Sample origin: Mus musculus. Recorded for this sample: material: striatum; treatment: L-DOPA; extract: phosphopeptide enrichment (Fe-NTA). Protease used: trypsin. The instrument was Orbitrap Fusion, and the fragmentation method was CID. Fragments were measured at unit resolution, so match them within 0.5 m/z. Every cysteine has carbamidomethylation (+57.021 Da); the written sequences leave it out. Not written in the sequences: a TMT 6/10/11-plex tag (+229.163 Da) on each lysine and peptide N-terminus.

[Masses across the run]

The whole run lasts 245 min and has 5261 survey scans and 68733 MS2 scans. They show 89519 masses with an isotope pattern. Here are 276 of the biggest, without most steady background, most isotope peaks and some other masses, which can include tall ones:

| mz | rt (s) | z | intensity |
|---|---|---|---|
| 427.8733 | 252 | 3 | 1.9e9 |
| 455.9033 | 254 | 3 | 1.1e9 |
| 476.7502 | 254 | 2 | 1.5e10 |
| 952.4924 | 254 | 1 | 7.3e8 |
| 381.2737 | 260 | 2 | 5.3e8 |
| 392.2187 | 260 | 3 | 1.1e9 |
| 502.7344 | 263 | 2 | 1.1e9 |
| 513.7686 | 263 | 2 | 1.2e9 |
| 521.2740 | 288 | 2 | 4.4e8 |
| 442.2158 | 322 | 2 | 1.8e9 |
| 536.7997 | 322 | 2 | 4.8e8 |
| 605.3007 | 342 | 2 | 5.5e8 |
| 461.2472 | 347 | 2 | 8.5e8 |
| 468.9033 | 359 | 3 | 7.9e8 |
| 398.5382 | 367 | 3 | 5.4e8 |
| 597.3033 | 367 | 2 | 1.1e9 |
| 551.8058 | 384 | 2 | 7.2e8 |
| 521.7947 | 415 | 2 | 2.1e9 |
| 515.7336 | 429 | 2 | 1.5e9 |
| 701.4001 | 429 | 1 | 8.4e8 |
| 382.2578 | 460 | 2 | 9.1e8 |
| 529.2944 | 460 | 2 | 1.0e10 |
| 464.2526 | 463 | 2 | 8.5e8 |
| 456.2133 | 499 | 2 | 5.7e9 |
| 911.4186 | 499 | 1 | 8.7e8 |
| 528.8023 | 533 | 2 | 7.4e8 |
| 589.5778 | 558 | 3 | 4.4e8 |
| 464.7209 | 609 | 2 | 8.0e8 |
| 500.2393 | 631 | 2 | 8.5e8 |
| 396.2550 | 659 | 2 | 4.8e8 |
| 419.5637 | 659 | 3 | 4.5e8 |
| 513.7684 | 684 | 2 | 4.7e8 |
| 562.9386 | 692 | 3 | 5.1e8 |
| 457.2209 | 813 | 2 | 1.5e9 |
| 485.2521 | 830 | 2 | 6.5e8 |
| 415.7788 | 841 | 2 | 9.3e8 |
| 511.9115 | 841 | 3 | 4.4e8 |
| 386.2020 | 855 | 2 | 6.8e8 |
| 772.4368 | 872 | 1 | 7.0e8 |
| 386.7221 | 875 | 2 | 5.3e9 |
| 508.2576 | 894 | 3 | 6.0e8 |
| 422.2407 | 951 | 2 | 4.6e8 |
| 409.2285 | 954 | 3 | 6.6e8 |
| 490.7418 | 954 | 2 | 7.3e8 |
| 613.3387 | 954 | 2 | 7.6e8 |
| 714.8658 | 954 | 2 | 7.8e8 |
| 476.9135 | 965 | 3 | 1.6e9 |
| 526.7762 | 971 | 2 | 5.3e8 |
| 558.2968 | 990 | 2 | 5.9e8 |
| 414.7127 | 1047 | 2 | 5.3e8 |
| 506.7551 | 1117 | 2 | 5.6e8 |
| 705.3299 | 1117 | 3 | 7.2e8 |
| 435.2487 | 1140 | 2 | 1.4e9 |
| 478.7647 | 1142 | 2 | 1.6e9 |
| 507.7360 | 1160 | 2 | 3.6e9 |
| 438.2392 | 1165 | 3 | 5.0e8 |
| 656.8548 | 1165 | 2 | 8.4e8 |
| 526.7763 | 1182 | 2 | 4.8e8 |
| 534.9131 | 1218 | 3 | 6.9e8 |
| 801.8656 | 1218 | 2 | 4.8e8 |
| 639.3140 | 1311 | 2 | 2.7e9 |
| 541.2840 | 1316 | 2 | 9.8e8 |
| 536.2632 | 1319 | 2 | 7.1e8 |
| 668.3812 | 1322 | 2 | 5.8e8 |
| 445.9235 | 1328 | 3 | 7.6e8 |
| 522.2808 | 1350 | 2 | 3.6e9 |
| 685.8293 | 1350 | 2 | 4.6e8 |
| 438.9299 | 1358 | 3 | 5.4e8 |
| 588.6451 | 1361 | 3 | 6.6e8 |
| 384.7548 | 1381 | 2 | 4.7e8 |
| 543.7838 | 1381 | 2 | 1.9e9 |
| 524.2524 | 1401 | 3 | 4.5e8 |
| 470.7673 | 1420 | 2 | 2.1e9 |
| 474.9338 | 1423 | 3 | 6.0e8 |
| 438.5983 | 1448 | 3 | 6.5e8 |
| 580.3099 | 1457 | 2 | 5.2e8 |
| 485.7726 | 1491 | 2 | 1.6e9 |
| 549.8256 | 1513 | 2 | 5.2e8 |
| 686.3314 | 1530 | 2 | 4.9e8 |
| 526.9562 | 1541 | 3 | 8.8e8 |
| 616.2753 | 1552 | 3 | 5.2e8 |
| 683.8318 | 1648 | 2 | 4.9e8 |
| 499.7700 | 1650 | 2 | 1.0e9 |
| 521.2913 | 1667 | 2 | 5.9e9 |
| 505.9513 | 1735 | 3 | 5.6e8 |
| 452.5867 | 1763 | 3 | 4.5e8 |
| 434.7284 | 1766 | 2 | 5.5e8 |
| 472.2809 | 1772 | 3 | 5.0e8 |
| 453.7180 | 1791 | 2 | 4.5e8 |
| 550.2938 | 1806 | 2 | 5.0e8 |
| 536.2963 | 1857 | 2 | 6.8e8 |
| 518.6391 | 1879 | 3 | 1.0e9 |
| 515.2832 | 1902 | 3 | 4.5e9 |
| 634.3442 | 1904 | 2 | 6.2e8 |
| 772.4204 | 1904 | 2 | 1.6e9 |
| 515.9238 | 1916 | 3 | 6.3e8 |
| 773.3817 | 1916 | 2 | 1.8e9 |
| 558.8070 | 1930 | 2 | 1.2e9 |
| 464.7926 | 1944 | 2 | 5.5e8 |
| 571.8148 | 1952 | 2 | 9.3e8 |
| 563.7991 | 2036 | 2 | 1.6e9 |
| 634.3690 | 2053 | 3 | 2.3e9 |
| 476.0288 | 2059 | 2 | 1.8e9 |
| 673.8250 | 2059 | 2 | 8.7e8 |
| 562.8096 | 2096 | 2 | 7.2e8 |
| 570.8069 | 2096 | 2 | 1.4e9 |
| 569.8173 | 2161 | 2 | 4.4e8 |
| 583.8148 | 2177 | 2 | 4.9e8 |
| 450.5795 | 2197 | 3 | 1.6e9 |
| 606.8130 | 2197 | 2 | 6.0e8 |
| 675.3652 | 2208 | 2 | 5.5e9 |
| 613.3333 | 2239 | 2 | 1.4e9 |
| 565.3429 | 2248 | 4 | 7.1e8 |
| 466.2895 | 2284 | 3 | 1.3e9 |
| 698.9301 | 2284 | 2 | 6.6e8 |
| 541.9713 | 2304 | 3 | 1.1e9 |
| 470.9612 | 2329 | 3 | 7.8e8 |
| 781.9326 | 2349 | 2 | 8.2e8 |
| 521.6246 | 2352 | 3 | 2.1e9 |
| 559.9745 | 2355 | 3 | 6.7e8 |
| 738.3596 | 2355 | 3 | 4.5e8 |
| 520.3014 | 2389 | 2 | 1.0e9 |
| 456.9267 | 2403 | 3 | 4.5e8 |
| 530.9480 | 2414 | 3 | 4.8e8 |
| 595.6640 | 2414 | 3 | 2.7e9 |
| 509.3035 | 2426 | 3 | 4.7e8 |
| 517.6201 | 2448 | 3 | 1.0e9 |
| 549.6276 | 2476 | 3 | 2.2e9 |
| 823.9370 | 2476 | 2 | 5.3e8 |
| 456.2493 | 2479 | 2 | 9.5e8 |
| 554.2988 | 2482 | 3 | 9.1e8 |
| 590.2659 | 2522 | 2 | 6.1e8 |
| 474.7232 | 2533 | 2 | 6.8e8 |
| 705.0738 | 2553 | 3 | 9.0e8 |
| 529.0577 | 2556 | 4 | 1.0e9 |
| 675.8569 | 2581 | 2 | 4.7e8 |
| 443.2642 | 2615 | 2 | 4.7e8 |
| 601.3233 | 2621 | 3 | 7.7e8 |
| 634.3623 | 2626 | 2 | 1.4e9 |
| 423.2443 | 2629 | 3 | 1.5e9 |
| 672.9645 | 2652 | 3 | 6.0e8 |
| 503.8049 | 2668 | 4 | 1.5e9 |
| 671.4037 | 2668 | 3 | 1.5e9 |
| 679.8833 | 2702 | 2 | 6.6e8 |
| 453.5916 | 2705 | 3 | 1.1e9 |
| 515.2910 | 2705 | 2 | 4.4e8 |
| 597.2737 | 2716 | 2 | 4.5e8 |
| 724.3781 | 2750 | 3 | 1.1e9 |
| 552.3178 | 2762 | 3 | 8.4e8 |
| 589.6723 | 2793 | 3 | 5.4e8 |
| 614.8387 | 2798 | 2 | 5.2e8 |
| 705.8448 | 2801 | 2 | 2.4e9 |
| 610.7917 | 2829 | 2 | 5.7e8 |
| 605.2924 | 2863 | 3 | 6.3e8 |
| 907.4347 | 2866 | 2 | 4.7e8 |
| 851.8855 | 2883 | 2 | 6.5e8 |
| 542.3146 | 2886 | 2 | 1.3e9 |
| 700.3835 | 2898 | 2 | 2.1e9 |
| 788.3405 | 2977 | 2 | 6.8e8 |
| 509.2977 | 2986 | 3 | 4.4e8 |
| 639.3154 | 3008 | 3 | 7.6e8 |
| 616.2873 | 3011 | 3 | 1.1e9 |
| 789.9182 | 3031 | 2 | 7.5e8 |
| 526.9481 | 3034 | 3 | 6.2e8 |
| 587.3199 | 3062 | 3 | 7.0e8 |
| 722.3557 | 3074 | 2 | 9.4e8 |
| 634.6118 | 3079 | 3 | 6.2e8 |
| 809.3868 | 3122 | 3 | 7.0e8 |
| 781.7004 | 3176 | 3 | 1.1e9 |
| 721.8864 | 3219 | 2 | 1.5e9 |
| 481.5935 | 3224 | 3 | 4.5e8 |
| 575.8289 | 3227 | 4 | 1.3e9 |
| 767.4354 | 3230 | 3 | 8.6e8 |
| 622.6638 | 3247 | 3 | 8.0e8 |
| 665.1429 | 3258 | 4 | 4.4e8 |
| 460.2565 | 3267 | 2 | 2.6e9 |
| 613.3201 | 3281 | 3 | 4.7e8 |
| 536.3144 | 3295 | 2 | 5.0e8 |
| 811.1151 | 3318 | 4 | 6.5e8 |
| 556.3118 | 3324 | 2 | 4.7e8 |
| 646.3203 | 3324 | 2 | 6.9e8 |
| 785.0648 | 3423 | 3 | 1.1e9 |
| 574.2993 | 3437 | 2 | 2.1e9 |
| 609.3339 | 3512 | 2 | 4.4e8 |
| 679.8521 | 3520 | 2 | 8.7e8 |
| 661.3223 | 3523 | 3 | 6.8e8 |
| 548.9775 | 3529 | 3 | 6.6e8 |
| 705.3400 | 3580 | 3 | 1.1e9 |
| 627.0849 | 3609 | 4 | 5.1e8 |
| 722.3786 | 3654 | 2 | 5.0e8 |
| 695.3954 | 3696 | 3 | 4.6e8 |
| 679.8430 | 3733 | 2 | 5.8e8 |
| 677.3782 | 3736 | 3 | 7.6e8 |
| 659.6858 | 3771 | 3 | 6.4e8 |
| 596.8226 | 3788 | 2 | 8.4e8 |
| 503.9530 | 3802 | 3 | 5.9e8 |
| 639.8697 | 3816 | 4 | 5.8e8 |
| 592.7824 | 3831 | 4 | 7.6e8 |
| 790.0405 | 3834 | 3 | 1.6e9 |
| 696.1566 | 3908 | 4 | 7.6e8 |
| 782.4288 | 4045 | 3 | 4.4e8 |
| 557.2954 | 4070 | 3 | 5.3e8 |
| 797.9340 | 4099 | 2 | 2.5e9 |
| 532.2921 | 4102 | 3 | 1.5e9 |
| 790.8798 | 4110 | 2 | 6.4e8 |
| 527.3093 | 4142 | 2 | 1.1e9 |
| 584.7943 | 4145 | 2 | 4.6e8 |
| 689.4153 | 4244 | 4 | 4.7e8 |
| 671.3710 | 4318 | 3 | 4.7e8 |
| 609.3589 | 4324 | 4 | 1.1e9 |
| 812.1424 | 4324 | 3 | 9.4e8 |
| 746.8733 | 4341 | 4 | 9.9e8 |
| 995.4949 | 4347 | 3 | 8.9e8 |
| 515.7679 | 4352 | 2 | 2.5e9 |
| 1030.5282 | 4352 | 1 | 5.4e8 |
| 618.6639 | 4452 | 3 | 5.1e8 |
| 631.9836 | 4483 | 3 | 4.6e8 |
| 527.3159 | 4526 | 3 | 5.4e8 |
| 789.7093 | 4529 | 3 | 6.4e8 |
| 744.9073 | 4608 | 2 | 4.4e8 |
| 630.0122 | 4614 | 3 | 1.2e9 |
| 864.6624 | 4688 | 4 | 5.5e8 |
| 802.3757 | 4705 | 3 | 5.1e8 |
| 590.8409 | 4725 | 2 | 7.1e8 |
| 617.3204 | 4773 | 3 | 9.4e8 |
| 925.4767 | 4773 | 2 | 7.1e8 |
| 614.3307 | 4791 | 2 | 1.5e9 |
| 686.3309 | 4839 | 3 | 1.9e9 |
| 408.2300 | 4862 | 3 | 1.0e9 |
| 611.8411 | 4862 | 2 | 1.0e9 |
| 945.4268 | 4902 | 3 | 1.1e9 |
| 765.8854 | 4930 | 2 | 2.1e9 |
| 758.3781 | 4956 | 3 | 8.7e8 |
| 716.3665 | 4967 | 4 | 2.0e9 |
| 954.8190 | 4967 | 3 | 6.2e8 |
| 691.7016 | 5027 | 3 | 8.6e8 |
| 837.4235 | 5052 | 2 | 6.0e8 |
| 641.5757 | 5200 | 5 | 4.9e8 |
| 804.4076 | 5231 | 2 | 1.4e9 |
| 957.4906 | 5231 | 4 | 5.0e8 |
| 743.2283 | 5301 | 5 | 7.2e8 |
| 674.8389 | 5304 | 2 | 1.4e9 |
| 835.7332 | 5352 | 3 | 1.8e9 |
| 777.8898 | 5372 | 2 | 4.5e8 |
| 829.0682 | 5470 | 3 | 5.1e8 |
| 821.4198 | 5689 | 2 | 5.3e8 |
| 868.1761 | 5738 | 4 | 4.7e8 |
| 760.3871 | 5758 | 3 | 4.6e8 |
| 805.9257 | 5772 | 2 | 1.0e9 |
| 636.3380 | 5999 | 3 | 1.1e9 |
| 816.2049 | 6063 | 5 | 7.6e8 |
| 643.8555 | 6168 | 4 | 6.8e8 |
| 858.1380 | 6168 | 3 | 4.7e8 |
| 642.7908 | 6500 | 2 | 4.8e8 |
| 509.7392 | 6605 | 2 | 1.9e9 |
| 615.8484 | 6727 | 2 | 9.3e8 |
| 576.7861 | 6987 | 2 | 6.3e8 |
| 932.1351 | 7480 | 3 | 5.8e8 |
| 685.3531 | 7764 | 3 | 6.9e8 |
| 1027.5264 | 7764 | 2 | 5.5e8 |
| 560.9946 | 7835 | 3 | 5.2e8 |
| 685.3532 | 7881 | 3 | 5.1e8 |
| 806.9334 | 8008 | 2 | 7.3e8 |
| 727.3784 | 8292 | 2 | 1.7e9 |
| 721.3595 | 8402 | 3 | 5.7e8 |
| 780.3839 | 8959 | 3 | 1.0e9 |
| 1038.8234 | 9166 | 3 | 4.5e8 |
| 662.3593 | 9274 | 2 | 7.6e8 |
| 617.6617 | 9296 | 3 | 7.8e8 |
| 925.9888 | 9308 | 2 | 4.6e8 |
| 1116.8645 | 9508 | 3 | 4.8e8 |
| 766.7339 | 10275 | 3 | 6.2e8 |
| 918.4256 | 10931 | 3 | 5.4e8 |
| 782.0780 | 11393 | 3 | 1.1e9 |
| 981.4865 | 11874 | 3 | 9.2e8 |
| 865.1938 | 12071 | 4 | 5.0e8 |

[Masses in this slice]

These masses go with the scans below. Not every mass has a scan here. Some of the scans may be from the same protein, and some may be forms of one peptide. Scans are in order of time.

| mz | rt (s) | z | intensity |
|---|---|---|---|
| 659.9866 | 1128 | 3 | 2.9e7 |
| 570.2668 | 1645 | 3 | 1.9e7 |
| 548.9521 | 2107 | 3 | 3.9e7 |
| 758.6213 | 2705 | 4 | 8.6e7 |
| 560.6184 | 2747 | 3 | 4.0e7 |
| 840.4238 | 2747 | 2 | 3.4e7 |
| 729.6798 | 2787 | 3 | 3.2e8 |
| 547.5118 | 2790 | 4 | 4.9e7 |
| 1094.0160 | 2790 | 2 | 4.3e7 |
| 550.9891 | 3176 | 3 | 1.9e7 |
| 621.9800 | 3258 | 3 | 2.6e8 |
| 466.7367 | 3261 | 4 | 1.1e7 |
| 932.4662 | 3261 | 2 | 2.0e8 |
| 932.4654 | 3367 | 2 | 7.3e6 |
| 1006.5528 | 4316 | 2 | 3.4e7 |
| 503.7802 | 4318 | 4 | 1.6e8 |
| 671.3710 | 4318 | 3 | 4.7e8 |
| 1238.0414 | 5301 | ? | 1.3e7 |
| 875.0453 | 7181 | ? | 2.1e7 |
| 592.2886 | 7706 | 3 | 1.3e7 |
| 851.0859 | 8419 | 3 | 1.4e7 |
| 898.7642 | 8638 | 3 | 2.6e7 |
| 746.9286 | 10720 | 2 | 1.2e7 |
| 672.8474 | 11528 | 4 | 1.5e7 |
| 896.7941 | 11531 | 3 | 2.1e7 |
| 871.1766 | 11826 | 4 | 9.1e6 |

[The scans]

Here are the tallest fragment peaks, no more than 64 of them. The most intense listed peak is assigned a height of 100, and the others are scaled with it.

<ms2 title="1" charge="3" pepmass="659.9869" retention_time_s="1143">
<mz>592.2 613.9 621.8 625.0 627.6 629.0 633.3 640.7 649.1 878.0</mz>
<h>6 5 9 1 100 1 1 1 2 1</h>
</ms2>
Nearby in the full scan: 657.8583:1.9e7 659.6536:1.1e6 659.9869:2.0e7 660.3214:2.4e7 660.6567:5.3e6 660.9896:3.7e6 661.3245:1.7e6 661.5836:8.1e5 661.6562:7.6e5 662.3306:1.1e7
Candidate peptides:
* AGS[Phospho]RDAAQERPSGPGGR - 0.40
* AGSRDAAQERPS[Phospho]GPGGR - 0.15
The fragments leave the site open.
Protein: MAP6 domain-containing protein 1 (Map6d1, Q14BB9), if the peptide is right
Matched peaks, assuming the first: y12++ (592.2), parent-H3PO4+++ (627.6)

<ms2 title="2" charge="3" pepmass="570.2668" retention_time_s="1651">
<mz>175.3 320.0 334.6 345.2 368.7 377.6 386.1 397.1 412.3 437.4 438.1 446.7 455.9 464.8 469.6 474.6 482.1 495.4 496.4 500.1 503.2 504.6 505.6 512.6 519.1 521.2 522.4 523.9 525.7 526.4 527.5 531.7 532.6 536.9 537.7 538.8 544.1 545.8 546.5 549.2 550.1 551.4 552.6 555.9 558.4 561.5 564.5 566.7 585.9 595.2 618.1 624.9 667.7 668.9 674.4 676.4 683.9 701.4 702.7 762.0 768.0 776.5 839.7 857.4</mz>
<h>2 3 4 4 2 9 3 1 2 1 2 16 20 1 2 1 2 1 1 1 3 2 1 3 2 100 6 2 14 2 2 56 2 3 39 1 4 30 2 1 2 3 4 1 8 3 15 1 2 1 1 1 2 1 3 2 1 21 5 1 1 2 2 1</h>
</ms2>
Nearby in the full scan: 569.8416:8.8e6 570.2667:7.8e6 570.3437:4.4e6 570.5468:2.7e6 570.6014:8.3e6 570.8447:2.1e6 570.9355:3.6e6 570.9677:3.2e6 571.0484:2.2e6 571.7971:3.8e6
Candidate peptides:
* DQGHSSS[Phospho]PTGSLAR - 0.55
* DQGHSS[Phospho]SPTGSLAR - 0.25
* DQGHS[Phospho]SSPTGSLAR - 0.20
The fragments leave the site open.
Protein: NHS-like protein 2 (Nhsl2, B1AXH1)
Matched peaks, assuming the first: b1 (345.2), b5++ (377.6), b7-H3PO4++ or y13+++ (455.9), y5 (503.2), parent-H3PO4+++ (537.7), parent-H2O+++ (564.5), y7 (701.4)

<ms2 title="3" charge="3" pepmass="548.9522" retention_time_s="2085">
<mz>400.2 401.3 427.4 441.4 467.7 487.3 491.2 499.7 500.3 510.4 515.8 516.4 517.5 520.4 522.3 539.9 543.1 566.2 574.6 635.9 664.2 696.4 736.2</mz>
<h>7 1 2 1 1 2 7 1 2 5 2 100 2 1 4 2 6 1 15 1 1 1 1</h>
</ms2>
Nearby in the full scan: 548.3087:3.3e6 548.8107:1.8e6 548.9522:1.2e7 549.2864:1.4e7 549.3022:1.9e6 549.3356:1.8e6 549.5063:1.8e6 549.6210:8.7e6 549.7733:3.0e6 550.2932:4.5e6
Candidate peptides:
* QEPLRQPS[Phospho]PQR - 0.99
Protein: Neuroligin-3 (Nlgn3, Q8BYM5)
Matched peaks: y3 (400.2), y3 isotope (401.3), b5++ (427.4), b2 (487.3), b6++ (491.2), parent-H3PO4+++ (516.4), y8-H2O++ (522.3), parent-H2O+++ (543.1), b8-H3PO4++ (574.6)

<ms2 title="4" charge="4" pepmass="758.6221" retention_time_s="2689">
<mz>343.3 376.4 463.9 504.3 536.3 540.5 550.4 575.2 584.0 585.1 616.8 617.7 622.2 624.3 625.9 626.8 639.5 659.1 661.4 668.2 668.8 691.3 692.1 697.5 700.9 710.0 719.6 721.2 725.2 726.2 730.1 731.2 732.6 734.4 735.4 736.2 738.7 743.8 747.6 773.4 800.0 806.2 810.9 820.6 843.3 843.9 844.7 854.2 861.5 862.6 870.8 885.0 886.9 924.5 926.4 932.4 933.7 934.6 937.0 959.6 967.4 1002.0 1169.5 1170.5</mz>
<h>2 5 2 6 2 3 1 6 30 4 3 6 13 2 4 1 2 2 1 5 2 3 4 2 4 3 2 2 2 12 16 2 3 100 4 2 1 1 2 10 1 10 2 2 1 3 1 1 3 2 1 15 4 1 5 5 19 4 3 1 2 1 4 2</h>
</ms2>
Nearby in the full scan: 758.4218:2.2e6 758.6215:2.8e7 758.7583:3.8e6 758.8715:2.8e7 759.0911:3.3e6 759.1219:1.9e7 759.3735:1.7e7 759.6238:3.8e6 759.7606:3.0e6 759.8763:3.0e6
Candidate peptides:
* RTQS[Phospho]SGQDGRPQEEPHAEDLQK - 0.35
* RTQSS[Phospho]GQDGRPQEEPHAEDLQK - 0.35
* RT[Phospho]QSSGQDGRPQEEPHAEDLQK - 0.30
The fragments leave the site open.
Protein: Phosphatidylinositol 4-phosphate 5-kinase type-1 gamma (Pip5k1c, O70161)
Matched peaks, assuming the first: y1 (376.4), y2 (504.3), b8-H3PO4++ (536.3), y8++ (584.0), b11-H3PO4++ (691.3), parent-H3PO4++++ (734.4), b19-H3PO4+++ (773.4), y5 (861.5), b6 (926.4), b14++ (933.7), b8 (1169.5), b8 isotope (1170.5)

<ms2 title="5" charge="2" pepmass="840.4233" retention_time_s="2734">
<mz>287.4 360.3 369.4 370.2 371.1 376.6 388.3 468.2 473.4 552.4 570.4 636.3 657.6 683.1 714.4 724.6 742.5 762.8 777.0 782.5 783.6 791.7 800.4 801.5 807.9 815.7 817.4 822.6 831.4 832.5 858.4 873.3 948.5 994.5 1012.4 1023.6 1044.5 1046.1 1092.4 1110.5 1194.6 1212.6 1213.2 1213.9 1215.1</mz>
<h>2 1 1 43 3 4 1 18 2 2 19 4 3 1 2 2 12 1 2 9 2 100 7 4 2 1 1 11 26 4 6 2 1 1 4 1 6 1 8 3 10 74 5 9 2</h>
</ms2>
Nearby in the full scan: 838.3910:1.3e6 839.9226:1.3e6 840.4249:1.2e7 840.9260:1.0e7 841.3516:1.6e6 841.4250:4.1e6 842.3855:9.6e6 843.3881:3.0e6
Candidate peptides:
* GT[Phospho]PAGEGSGSPPK - 0.99
Protein: Alpha-adducin (Add1, Q9QYC0)
Matched peaks: b1 (287.4), b2-H3PO4 (370.2), b2-H3PO4 isotope (371.1), b2 (468.2), y2 (473.4), y3 (570.4), b4 (636.3), y4 (657.6), y5 (714.4), parent-H3PO4++ (791.7), b6 (822.6), parent-H2O++ (831.4), y7 (858.4), b10-H3PO4 (1012.4), y9 (1044.5), b10-H2O (1092.4), b10 (1110.5), y11-H2O (1194.6), y11 (1212.6)

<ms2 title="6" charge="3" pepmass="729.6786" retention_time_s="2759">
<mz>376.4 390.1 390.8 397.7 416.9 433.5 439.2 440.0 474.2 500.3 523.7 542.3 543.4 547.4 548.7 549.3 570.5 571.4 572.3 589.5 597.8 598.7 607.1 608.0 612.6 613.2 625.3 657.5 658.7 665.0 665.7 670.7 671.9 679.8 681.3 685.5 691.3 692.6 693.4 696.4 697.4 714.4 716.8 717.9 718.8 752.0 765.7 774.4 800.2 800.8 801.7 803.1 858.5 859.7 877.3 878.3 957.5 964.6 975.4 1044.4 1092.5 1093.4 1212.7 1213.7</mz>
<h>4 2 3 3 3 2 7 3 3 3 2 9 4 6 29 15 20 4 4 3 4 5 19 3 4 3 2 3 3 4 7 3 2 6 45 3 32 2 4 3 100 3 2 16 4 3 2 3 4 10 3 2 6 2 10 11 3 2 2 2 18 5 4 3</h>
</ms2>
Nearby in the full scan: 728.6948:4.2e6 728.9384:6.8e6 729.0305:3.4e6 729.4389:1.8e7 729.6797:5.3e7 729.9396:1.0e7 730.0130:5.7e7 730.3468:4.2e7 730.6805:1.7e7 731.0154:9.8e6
Against scan 5, this peptide measures about 507.18 Da heavier. Shared peaks include that scan's y3, y4, y5 and y11. Shifted by that mass: scan 5's b2 to 975.4 (b6 here).
Candidate peptides:
* SRS[Phospho]PGT[Phospho]PAGEGSGSPPK - 0.85
* S[Phospho]RSPGT[Phospho]PAGEGSGSPPK - 0.10
The fragments leave the site open.
Protein: Alpha-adducin (Add1, Q9QYC0)
Matched peaks, assuming the first: y1 (376.4), b3-H3PO4 (542.3), b3-H3PO4 isotope (543.4), y10-H2O++ (549.3), y3 (570.5), y3 isotope (571.4), y11++ (607.1), y4 (657.5), parent-H3PO4+++ (697.4), y5 (714.4), b14-H2O++ or b14-NH3++ (800.8), b6-H3PO4 (877.3), b6-H2O (957.5), b6 (975.4), y11 (1212.7), y11 isotope (1213.7)

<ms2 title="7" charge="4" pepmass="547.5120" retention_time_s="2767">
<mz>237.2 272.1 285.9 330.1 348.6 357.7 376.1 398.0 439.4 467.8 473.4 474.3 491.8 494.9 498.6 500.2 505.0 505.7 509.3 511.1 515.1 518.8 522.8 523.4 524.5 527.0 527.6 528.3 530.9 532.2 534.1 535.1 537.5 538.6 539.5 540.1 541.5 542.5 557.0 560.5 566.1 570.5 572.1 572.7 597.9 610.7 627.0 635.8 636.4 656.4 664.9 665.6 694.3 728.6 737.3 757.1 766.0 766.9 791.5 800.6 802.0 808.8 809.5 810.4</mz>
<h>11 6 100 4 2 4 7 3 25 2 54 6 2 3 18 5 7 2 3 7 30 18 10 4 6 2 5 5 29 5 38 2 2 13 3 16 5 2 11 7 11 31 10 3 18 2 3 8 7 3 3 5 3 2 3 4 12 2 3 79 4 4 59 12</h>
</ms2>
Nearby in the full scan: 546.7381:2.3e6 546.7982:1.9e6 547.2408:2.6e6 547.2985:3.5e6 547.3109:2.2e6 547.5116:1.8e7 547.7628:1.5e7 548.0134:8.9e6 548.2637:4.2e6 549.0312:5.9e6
Candidate peptides:
* SRS[Phospho]PGT[Phospho]PAGEGSGSPPK - 0.75
* S[Phospho]RSPGT[Phospho]PAGEGSGSPPK - 0.10
The fragments leave the site open.
Protein: Alpha-adducin (Add1, Q9QYC0)
Matched peaks, assuming the first: b2++ or y2++ (237.2), y3++ (285.9), b6-H3PO4++ (439.4), y2 or b2 (473.4), y9++ (522.8), y3 (570.5), y11-H2O++ (597.9), b13++ (766.0), b14-H2O++ (800.6), b14++ (809.5)

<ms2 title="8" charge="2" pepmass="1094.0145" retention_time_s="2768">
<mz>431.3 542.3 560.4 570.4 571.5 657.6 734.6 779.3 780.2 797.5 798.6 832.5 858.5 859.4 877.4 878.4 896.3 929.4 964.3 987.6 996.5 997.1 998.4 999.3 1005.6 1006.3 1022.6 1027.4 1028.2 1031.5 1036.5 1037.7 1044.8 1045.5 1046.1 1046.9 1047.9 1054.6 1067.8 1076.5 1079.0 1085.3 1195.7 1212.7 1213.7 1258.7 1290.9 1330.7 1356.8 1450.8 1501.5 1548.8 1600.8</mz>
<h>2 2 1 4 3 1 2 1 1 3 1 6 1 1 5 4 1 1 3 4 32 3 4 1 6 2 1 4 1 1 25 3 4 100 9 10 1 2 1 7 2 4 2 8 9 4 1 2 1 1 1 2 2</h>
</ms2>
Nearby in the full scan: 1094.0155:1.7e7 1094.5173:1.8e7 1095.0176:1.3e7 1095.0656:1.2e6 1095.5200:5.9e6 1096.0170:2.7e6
Candidate peptides:
* SRS[Phospho]PGT[Phospho]PAGEGSGSPPK - 0.65
* S[Phospho]RSPGT[Phospho]PAGEGSGSPPK - 0.25
* S[Phospho]RS[Phospho]PGTPAGEGSGSPPK - 0.05
The fragments leave the site open.
Protein: Alpha-adducin (Add1, Q9QYC0)
Matched peaks, assuming the first: b3-H3PO4 (542.3), y3 (570.4), b6-H3PO4 (877.4), y8 (987.6), y9-NH3 (1027.4), parent-H3PO4++ (1045.5), parent-H2O++ (1085.3), y11-NH3 (1195.7), y11 (1212.7), b14-NH3 (1600.8)

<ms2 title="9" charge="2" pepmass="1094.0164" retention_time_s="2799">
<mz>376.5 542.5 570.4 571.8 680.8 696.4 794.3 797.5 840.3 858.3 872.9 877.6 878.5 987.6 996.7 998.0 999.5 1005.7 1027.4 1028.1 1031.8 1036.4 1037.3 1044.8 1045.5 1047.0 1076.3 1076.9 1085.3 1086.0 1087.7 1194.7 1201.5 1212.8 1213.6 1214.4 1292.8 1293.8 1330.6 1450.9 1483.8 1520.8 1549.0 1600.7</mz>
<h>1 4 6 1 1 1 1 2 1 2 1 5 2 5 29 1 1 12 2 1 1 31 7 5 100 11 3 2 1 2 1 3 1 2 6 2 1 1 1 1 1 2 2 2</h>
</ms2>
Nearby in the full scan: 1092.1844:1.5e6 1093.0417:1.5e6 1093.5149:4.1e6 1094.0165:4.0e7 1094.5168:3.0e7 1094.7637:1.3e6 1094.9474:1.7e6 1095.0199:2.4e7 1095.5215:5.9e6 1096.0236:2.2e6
Candidate peptides:
* SRS[Phospho]PGT[Phospho]PAGEGSGSPPK - 0.60
* S[Phospho]RSPGT[Phospho]PAGEGSGSPPK - 0.20
* SRS[Phospho]PGTPAGEGSGS[Phospho]PPK - 0.10
The fragments leave the site open.
Protein: Alpha-adducin (Add1, Q9QYC0)
Matched peaks, assuming the first: b3-H3PO4 (542.5), y3 (570.4), b5-H3PO4 (696.4), b6-H3PO4 (877.6), b6-H3PO4 isotope (878.5), y8 (987.6), y9 (1044.8), parent-H3PO4++ (1045.5), y11-H2O (1194.7)

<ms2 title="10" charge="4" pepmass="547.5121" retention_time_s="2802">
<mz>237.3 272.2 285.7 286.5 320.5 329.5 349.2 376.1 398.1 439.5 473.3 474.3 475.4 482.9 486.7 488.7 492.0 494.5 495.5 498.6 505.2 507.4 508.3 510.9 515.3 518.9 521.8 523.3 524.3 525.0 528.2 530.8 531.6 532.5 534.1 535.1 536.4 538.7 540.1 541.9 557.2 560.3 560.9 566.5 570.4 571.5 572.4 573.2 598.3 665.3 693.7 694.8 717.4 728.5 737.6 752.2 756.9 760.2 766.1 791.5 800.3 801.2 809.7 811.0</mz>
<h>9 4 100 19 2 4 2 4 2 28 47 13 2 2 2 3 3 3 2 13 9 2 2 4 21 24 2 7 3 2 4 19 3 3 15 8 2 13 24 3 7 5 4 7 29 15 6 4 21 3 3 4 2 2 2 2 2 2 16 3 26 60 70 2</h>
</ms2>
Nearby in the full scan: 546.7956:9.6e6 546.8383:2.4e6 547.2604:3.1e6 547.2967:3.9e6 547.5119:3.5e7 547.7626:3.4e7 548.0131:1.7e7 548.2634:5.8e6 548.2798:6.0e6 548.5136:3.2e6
Candidate peptides:
* SRS[Phospho]PGT[Phospho]PAGEGSGSPPK - 0.75
* S[Phospho]RSPGT[Phospho]PAGEGSGSPPK - 0.15
The fragments leave the site open.
Protein: Alpha-adducin (Add1, Q9QYC0)
Matched peaks, assuming the first: b2++ or y2++ (237.3), y3++ (285.7), y1 (376.1), b6-H3PO4++ (439.5), y2 or b2 (473.3), y8++ (494.5), y3 (570.4), b10++ (665.3), b11++ (693.7), b13++ or y14-NH3++ (766.1), b14-H2O++ (800.3), y6 (801.2), b14++ (809.7)

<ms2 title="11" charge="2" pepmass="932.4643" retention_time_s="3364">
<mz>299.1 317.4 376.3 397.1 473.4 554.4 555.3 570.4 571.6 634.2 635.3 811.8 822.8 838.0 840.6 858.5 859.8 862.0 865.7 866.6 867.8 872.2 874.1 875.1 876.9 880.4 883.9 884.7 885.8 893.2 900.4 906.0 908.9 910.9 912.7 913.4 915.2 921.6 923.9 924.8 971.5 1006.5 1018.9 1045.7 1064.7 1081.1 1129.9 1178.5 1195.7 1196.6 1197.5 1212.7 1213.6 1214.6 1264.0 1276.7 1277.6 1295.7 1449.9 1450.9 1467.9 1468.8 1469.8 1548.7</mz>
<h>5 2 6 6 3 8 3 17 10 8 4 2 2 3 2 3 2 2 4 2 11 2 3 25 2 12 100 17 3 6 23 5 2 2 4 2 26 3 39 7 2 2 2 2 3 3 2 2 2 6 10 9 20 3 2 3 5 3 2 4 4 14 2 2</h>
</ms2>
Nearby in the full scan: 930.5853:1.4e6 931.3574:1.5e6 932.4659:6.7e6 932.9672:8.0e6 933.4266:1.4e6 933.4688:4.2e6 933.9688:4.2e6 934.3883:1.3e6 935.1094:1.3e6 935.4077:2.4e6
Relative to scan 5, this peptide measures about 184.08 Da heavier. Shared peaks include that scan's y2, y3, y7 and y11. Moved by the same mass: scan 5's b6 to 1006.5 (b8 here).
Candidate peptides:
* S[Phospho]PGTPAGEGSGSPPK - 0.98
Protein: Alpha-adducin (Add1, Q9QYC0)
Matched peaks: y1 (376.3), b1 (397.1), y2 (473.4), b4-H3PO4 (554.4), b4-H3PO4 isotope (555.3), y3 (570.4), b4-H2O (634.2), b4-H2O isotope (635.3), y7-H2O (840.6), y7 (858.5), parent-H3PO4++ (883.9), parent-H2O++ (923.9), b8 (1006.5), y11-NH3 (1195.7), b12-H3PO4 (1196.6), y11 (1212.7), b12-H2O (1276.7), y12-H2O (1295.7), y14-NH3 (1450.9), y14 (1467.9)

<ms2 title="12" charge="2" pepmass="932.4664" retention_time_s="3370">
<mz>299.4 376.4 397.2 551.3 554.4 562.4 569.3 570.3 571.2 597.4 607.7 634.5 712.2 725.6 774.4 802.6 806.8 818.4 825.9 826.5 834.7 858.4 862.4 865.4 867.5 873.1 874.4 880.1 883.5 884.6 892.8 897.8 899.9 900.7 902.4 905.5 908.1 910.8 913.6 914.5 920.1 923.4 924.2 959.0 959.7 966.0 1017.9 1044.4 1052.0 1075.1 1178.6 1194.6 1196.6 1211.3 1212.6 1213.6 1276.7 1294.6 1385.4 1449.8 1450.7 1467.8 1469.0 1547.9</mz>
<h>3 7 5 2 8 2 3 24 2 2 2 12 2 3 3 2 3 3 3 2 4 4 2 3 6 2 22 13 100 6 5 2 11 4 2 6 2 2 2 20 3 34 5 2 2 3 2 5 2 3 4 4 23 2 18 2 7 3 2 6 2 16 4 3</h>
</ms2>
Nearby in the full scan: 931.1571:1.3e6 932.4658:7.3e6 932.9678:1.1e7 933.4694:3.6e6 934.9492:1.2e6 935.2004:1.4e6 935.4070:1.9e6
The same precursor as scan 11 and at about the same time. Shared peaks include that scan's b1, y1, y3, y7, y11 and y14.
Candidate peptides:
* S[Phospho]PGTPAGEGSGSPPK - 0.90
* SPGT[Phospho]PAGEGSGSPPK - 0.05
The fragments leave the site open.
Protein: Alpha-adducin (Add1, Q9QYC0)
Matched peaks, assuming the first: y1 (376.4), b1 (397.2), b4-H3PO4 (554.4), y3 (570.3), y3 isotope (571.2), y7 (858.4), parent-H3PO4++ (883.5), parent-H2O++ (923.4), y11-H2O (1194.6), b12-H3PO4 (1196.6), y11 (1212.6), y11 isotope (1213.6), b12-H2O (1276.7), b12 (1294.6), y14-H2O (1449.8), y14 (1467.8)

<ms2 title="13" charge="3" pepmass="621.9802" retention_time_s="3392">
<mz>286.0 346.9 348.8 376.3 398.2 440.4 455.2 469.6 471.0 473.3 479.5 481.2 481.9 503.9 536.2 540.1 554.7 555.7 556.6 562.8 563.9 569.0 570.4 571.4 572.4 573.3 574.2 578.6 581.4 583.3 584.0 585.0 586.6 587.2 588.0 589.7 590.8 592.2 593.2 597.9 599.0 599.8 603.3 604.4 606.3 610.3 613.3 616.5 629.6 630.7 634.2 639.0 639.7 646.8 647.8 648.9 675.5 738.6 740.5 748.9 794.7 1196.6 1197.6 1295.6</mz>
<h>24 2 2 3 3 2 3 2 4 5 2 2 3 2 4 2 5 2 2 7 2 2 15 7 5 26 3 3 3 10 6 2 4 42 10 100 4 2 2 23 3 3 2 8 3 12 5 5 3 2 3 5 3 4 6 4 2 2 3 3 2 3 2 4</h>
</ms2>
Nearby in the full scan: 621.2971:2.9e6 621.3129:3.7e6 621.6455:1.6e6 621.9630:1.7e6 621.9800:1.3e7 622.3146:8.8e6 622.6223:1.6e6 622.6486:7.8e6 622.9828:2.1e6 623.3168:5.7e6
Same neutral mass as scan 11, at another charge and at about the same time. A modification may sit on another residue here, which would move the fragments between the two sites. The peaks in common include scan 11's y1, y2 and y3.
Candidate peptides:
* SPGTPAGEGSGS[Phospho]PPK - 0.95
Protein: Alpha-adducin (Add1, Q9QYC0)
Matched peaks: y3++ (286.0), y1 (376.3), y2 (473.3), y9++ (562.8), y3 (570.4), y3 isotope (571.4), parent-H3PO4+++ (589.7), y11-H3PO4++ (597.9), y11++ (646.8), b6 (740.5), b12-H3PO4 (1196.6), b12-H3PO4 isotope (1197.6), y12-H3PO4 (1295.6)

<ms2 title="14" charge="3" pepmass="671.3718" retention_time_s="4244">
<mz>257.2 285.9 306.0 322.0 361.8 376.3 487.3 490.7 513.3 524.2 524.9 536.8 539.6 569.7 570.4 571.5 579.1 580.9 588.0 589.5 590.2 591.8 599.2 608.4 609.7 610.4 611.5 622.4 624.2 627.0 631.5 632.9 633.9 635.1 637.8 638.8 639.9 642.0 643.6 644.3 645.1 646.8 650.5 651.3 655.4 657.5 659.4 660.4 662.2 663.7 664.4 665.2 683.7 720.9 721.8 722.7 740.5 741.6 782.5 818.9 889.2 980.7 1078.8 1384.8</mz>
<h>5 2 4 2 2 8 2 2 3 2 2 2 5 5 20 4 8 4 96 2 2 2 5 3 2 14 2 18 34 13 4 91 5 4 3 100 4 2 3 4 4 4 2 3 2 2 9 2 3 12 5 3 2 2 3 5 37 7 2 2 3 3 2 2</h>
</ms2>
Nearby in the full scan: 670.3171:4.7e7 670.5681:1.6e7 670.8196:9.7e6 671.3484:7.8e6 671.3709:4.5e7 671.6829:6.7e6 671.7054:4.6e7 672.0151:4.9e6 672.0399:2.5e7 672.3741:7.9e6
Candidate peptides:
* AAVVTS[Phospho]PPPTTAPHK - 0.90
* AAVVT[Phospho]SPPPTTAPHK - 0.05
The fragments leave the site open.
Protein: Alpha-adducin (Add1, Q9QYC0)
Matched peaks, assuming the first: y2++ (257.2), y3++ (306.0), y1 (376.3), y2 (513.3), y8++ (539.6), b4 (570.4), b4 isotope (571.5), y9++ (588.0), y3 (610.4), y3 isotope (611.5), y10-H3PO4++ (622.4), parent-H3PO4+++ (638.8), b11-H2O++ (657.5), y4-NH3 (664.4), y12-H3PO4++ (722.7), b6-H3PO4 (740.5), b6-H3PO4 isotope (741.6), y5 (782.5), y7 (980.7), b12-H2O (1384.8)

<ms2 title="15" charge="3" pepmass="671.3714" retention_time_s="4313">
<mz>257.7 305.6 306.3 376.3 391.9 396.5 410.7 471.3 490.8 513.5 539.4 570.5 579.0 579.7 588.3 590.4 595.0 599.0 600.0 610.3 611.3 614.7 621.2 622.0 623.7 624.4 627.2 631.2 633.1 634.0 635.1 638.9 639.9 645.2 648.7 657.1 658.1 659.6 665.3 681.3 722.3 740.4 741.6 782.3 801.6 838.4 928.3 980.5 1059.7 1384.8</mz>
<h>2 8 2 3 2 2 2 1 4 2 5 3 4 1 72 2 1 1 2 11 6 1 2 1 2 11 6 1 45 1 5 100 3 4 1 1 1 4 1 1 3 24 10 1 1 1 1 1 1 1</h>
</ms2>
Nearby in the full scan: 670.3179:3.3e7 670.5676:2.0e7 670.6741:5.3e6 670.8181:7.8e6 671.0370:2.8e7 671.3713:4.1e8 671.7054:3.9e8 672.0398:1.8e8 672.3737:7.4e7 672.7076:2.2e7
The same precursor as scan 14. The peaks in common include that scan's b4, y1, y3, y3++, y8++ and y9++.
Candidate peptides:
* AAVVTS[Phospho]PPPTTAPHK - 0.70
* AAVVT[Phospho]SPPPTTAPHK - 0.30
The fragments leave the site open.
Protein: Alpha-adducin (Add1, Q9QYC0)
Matched peaks, assuming the first: y3++ (305.6), y1 (376.3), y7++ (490.8), y8++ (539.4), b4 (570.5), y9-H2O++ (579.0), y9++ (588.3), y3 (610.3), parent-H3PO4+++ (638.9), b6-H3PO4 (740.4), b6-H3PO4 isotope (741.6)

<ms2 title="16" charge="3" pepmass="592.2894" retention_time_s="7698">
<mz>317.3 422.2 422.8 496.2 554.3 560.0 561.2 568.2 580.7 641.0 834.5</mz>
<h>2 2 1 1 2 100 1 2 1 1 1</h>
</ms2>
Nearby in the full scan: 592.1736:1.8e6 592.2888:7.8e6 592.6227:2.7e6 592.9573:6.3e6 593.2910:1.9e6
Candidate peptides:
* SWVYS[Phospho]PLHYSAR - 0.45
* S[Phospho]WVYSPLHYSAR - 0.05
The fragments leave the site open.
Protein: Phosphatidylinositol 4-phosphate 5-kinase type-1 gamma (Pip5k1c, O70161), if the peptide is right
Matched peaks, assuming the first: parent-H3PO4+++ (560.0), b5-H3PO4 (834.5)

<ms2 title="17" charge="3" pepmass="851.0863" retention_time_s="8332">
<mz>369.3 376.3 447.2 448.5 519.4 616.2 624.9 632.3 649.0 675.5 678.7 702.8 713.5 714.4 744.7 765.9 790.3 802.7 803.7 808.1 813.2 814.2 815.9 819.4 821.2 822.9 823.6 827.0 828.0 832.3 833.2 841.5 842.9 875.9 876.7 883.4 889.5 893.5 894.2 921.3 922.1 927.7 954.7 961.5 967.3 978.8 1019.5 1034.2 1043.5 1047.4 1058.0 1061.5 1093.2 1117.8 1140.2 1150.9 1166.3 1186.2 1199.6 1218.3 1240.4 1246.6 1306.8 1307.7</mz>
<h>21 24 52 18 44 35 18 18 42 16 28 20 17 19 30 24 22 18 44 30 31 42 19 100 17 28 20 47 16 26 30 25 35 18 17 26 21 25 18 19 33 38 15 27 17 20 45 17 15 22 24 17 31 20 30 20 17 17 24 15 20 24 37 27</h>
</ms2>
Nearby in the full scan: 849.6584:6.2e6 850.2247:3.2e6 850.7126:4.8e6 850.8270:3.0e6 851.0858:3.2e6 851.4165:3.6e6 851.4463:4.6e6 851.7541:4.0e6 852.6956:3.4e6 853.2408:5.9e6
Candidate peptides: no reliable match

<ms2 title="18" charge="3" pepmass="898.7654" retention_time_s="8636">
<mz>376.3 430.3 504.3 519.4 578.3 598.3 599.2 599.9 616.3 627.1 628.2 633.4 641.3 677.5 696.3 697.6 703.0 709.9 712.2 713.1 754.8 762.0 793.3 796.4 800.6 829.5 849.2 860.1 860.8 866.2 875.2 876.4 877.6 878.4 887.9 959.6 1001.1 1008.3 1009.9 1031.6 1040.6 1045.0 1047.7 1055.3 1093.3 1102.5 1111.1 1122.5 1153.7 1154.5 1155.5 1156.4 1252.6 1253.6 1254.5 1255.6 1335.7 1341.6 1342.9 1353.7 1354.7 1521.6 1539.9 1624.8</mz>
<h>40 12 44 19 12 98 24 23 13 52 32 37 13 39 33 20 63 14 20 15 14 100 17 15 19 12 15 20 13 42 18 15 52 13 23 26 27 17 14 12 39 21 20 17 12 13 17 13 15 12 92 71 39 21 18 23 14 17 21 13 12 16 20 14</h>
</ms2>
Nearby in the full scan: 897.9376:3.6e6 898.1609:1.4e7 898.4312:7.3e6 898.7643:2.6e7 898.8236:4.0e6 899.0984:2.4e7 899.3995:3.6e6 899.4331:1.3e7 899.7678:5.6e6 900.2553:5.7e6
Candidate peptides:
* SLS[Phospho]VPTDSGVTSVDYDEEQK - 0.60
* S[Phospho]LSVPTDSGVTSVDYDEEQK - 0.15
* SLSVPTDS[Phospho]GVTSVDYDEEQK - 0.15
* SLSVPT[Phospho]DSGVTSVDYDEEQK - 0.10
The fragments leave the site open.
Protein: NHS-like protein 2 (Nhsl2, B1AXH1)
Matched peaks, assuming the first: y1 (376.3), b2 (430.3), y2 (504.3), y7++ or b10-H3PO4++ (578.3), b4-H3PO4 (598.3), b4-H3PO4 isotope (599.2), y3-NH3 (616.3), b10++ (627.1), y3 (633.4), b11++ (677.5), b4 (696.3), b5 (793.3), b6-H3PO4 (796.4), b15-H3PO4++ (860.8), parent-H3PO4+++ (866.2), y5 (877.6), y5 isotope (878.4), b17++ (1031.6), y6 (1040.6), b19-H3PO4++ (1111.1), b9 (1153.7), b9 isotope (1154.5), y7 (1155.5), y7 isotope (1156.4), b10 (1252.6), b10 isotope (1253.6), b11-H3PO4 (1255.6), b11-H2O (1335.7), y9 (1341.6), b11 (1353.7), b11 isotope (1354.7), b13 (1539.9)

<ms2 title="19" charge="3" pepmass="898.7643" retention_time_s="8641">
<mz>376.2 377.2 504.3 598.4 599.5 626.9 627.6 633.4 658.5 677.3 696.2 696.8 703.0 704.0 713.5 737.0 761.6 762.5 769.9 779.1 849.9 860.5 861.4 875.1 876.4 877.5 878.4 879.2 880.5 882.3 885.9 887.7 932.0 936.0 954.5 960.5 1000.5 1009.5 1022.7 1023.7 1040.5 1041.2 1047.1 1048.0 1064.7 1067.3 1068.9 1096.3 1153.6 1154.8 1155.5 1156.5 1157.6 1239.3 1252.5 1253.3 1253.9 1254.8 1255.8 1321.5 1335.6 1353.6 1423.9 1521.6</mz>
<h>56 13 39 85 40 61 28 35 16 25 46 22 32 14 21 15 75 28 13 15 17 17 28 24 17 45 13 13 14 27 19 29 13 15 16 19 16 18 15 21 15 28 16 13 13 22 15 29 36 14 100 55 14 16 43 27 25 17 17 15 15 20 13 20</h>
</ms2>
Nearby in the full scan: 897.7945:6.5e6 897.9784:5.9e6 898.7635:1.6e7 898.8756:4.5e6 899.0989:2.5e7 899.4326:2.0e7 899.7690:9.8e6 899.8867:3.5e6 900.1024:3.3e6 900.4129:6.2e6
Candidate peptides:
* SLS[Phospho]VPTDSGVTSVDYDEEQK - 0.55
* S[Phospho]LSVPTDSGVTSVDYDEEQK - 0.35
* SLSVPT[Phospho]DSGVTSVDYDEEQK - 0.05
The fragments leave the site open.
Protein: NHS-like protein 2 (Nhsl2, B1AXH1)
Matched peaks, assuming the first: y1 (376.2), y1 isotope (377.2), y2 (504.3), b4-H3PO4 (598.4), b4-H3PO4 isotope (599.5), b10++ (626.9), y3 (633.4), b11++ (677.3), b4 (696.2), b13-H2O++ (761.6), b14-H3PO4++ (779.1), b15-H3PO4++ or y5-NH3 (860.5), b6-H2O (876.4), y5 (877.5), y5 isotope (878.4), y16++ (1000.5), b7 (1009.5), y6 (1040.5), b18-H3PO4++ (1047.1), b18++ or b8 (1096.3), b9 (1153.6), b9 isotope (1154.8), y7 (1155.5), y7 isotope (1156.5), b10 (1252.5), b10 isotope (1253.3), b11 (1353.6)

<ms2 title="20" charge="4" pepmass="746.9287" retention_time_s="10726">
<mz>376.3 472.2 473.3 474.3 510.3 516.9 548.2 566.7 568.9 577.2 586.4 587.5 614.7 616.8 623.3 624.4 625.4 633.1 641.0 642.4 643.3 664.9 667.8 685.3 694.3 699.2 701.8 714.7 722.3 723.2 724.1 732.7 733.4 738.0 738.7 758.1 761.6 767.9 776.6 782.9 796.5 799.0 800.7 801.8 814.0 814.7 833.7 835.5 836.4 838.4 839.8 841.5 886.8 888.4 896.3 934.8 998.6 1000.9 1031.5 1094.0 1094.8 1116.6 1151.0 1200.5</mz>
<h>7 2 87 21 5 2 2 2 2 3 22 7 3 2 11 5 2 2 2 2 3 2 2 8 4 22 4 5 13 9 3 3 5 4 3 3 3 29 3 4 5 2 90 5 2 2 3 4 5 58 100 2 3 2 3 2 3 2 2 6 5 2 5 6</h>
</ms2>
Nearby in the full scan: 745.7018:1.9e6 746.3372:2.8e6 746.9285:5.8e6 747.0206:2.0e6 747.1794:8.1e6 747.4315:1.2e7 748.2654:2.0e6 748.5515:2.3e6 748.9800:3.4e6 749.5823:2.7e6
Candidate peptides:
* SVS[Phospho]LVKDEPALPPEGELVLPK - 0.60
* S[Phospho]VSLVKDEPALPPEGELVLPK - 0.40
The fragments leave the site open.
Protein: NHS-like protein 2 (Nhsl2, B1AXH1)
Matched peaks, assuming the first: y1 (376.3), y2 (473.3), y2 isotope (474.3), y3 (586.4), y3 isotope (587.5), y4 (685.3), b8++ (699.2), parent-H3PO4++++ (722.3), b11++ (839.8)

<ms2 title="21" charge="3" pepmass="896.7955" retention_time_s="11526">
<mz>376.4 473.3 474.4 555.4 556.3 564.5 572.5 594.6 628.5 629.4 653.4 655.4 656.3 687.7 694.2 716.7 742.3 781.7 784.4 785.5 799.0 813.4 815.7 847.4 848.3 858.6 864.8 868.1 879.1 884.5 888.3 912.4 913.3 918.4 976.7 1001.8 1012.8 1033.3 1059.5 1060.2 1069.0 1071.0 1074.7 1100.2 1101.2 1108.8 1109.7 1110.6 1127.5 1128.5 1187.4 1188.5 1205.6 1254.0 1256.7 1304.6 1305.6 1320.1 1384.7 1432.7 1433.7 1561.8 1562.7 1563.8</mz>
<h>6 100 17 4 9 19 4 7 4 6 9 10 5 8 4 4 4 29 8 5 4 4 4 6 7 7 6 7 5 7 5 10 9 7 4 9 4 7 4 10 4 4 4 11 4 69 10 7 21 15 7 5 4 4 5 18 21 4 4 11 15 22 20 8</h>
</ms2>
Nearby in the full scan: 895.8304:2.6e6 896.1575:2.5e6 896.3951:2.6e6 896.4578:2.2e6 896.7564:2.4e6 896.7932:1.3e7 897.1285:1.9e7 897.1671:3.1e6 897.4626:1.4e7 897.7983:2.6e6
Candidate peptides:
* GFS[Phospho]FVASSLVQEPSQQDVPK - 0.85
* GFSFVAS[Phospho]SLVQEPSQQDVPK - 0.10
The fragments leave the site open.
Protein: Ribosomal protein S6 kinase alpha-2 (Rps6ka2, Q9WUT3)
Matched peaks, assuming the first: y1 (376.4), y2 (473.3), y2 isotope (474.4), y3-NH3 (555.4), y8++ (564.5), y3 (572.5), y11++ (742.3), b12++ (781.7), y12++ (799.0), b5 (847.4), y15-H2O++ (912.4), b6 (918.4), b16++ (1001.8), b18++ (1108.8), y8 (1127.5), y8 isotope (1128.5), b9 (1205.6), y9 (1256.7), b10 (1304.6), y10 (1384.7), b11 (1432.7), b12 (1561.8), b12 isotope (1562.7)

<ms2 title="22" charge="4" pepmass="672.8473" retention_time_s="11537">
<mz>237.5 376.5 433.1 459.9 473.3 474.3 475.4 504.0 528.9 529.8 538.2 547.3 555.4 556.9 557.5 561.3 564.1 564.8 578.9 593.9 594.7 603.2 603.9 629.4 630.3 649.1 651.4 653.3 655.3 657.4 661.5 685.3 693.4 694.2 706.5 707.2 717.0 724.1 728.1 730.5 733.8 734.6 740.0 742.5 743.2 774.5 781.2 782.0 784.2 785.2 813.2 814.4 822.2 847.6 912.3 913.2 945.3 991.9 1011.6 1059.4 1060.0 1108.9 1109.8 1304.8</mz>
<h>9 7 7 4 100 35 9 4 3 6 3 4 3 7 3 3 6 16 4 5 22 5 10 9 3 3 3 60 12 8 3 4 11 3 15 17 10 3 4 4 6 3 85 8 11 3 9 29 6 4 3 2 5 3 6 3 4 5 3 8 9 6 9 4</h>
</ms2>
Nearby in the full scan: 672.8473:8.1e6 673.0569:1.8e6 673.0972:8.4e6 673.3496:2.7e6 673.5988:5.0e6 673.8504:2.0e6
Candidate peptides:
* GFS[Phospho]FVASSLVQEPSQQDVPK - 0.30
* GFSFVASS[Phospho]LVQEPSQQDVPK - 0.30
* GFSFVAS[Phospho]SLVQEPSQQDVPK - 0.30
The fragments leave the site open.
Protein: Ribosomal protein S6 kinase alpha-2 (Rps6ka2, Q9WUT3)
Matched peaks, assuming the first: y2++ (237.5), y1 (376.5), y2 (473.3), y2 isotope (474.3), y8++ (564.8), b10-H3PO4++ (603.9), b10++ (653.3), y10++ (693.4), b11++ (717.0), y11++ (742.5), b13-H3PO4++ or b12++ (781.2), b18-H3PO4++ (1060.0), b10 (1304.8)

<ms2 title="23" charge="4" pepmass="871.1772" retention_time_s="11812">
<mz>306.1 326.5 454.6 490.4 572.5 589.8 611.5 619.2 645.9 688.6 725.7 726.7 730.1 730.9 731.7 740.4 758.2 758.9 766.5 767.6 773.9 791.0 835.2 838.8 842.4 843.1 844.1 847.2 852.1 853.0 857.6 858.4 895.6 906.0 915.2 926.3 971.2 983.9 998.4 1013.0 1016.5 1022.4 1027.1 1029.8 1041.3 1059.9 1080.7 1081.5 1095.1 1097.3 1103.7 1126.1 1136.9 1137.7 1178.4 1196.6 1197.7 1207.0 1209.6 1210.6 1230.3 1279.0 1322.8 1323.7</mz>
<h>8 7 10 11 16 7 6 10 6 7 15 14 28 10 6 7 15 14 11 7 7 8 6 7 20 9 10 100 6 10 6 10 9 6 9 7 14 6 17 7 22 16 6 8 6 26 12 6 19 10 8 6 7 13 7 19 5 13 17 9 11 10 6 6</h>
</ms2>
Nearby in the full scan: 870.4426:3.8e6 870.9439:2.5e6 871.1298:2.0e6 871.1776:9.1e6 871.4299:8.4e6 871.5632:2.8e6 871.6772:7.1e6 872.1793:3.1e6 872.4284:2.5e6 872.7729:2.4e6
Candidate peptides:
* SPGTPAGEGSGS[Phospho]PPKWQIGEQEFEALMR - 0.80
* SPGTPAGEGS[Phospho]GSPPKWQIGEQEFEALMR - 0.15
The fragments leave the site open.
Protein: Alpha-adducin (Add1, Q9QYC0)
Matched peaks, assuming the first: y2 (306.1), y4 (490.4), b4 (572.5), y5 (619.2), y16+++ (730.1), b6 (740.4), y6 (766.5), y6 isotope (767.6), y20+++ (853.0), y7 (895.6), b8 (926.3), y24+++ (971.2), b16++ (1016.5), b17++ (1080.7), y17++ (1178.4), b12-H3PO4 (1196.6), b12-H3PO4 isotope (1197.7), y18++ (1207.0), y10 (1209.6), y10 isotope (1210.6), b20++ (1230.3), y20++ (1279.0)

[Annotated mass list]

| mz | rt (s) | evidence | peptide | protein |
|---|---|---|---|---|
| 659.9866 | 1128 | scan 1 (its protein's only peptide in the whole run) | AGS[Phospho]RDAAQERPSGPGGR (only a guess) | Map6d1, if the peptide is right (rests on one peptide) |
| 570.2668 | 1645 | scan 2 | DQGHSSS[Phospho]PTGSLAR (site uncertain) | Nhsl2 |
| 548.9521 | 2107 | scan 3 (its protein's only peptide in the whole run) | QEPLRQPS[Phospho]PQR | Nlgn3 (rests on one peptide) |
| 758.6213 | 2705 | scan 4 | RTQS[Phospho]SGQDGRPQEEPHAEDLQK (site uncertain) | Pip5k1c |
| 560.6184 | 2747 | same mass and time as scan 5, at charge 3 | GT[Phospho]PAGEGSGSPPK | Add1 |
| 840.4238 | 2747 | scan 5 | GT[Phospho]PAGEGSGSPPK | Add1 |
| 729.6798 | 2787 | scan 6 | SRS[Phospho]PGT[Phospho]PAGEGSGSPPK (site uncertain) | Add1 |
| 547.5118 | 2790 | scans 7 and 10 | SRS[Phospho]PGT[Phospho]PAGEGSGSPPK (site uncertain) | Add1 |
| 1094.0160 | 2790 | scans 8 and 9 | SRS[Phospho]PGT[Phospho]PAGEGSGSPPK (site uncertain) | Add1 |
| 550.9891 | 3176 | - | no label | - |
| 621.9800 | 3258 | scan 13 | SPGTPAGEGSGS[Phospho]PPK | Add1 |
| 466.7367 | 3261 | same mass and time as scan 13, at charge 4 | SPGTPAGEGSGS[Phospho]PPK | Add1 |
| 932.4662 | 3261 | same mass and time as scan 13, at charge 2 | SPGTPAGEGSGS[Phospho]PPK | Add1 |
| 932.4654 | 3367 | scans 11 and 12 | S[Phospho]PGTPAGEGSGSPPK | Add1 |
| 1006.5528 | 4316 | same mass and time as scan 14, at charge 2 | AAVVTS[Phospho]PPPTTAPHK (site uncertain) | Add1 |
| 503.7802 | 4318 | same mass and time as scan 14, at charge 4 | AAVVTS[Phospho]PPPTTAPHK (site uncertain) | Add1 |
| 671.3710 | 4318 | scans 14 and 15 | AAVVTS[Phospho]PPPTTAPHK (site uncertain) | Add1 |
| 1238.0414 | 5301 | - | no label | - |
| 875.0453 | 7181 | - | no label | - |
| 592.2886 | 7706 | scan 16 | SWVYS[Phospho]PLHYSAR (only a guess) | Pip5k1c, if the peptide is right |
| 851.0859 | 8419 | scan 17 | no label | - |
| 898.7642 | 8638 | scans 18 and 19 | SLS[Phospho]VPTDSGVTSVDYDEEQK (site uncertain) | Nhsl2 |
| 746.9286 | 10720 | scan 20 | SVS[Phospho]LVKDEPALPPEGELVLPK (site uncertain) | Nhsl2 |
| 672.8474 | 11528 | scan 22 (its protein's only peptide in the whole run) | GFS[Phospho]FVASSLVQEPSQQDVPK (site uncertain) | Rps6ka2 (rests on one peptide) |
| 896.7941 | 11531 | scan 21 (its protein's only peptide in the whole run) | GFS[Phospho]FVASSLVQEPSQQDVPK (site uncertain) | Rps6ka2 (rests on one peptide) |
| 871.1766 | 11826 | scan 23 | SPGTPAGEGSGS[Phospho]PPKWQIGEQEFEALMR (site uncertain) | Add1 |

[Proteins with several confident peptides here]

- Scans 2, 18, 19 and 20: 3 peptides of NHS-like protein 2 (Nhsl2, B1AXH1). These scans cover residues 295-308, 497-516 and 573-593 of its 1219 residues.
- Scans 5, 6, 7, 8, 9, 10, 11, 12, 13, 14, 15 and 23: 5 peptides of Alpha-adducin (Add1, Q9QYC0). These scans cover residues 7-21 and 353-382 of its 735 residues.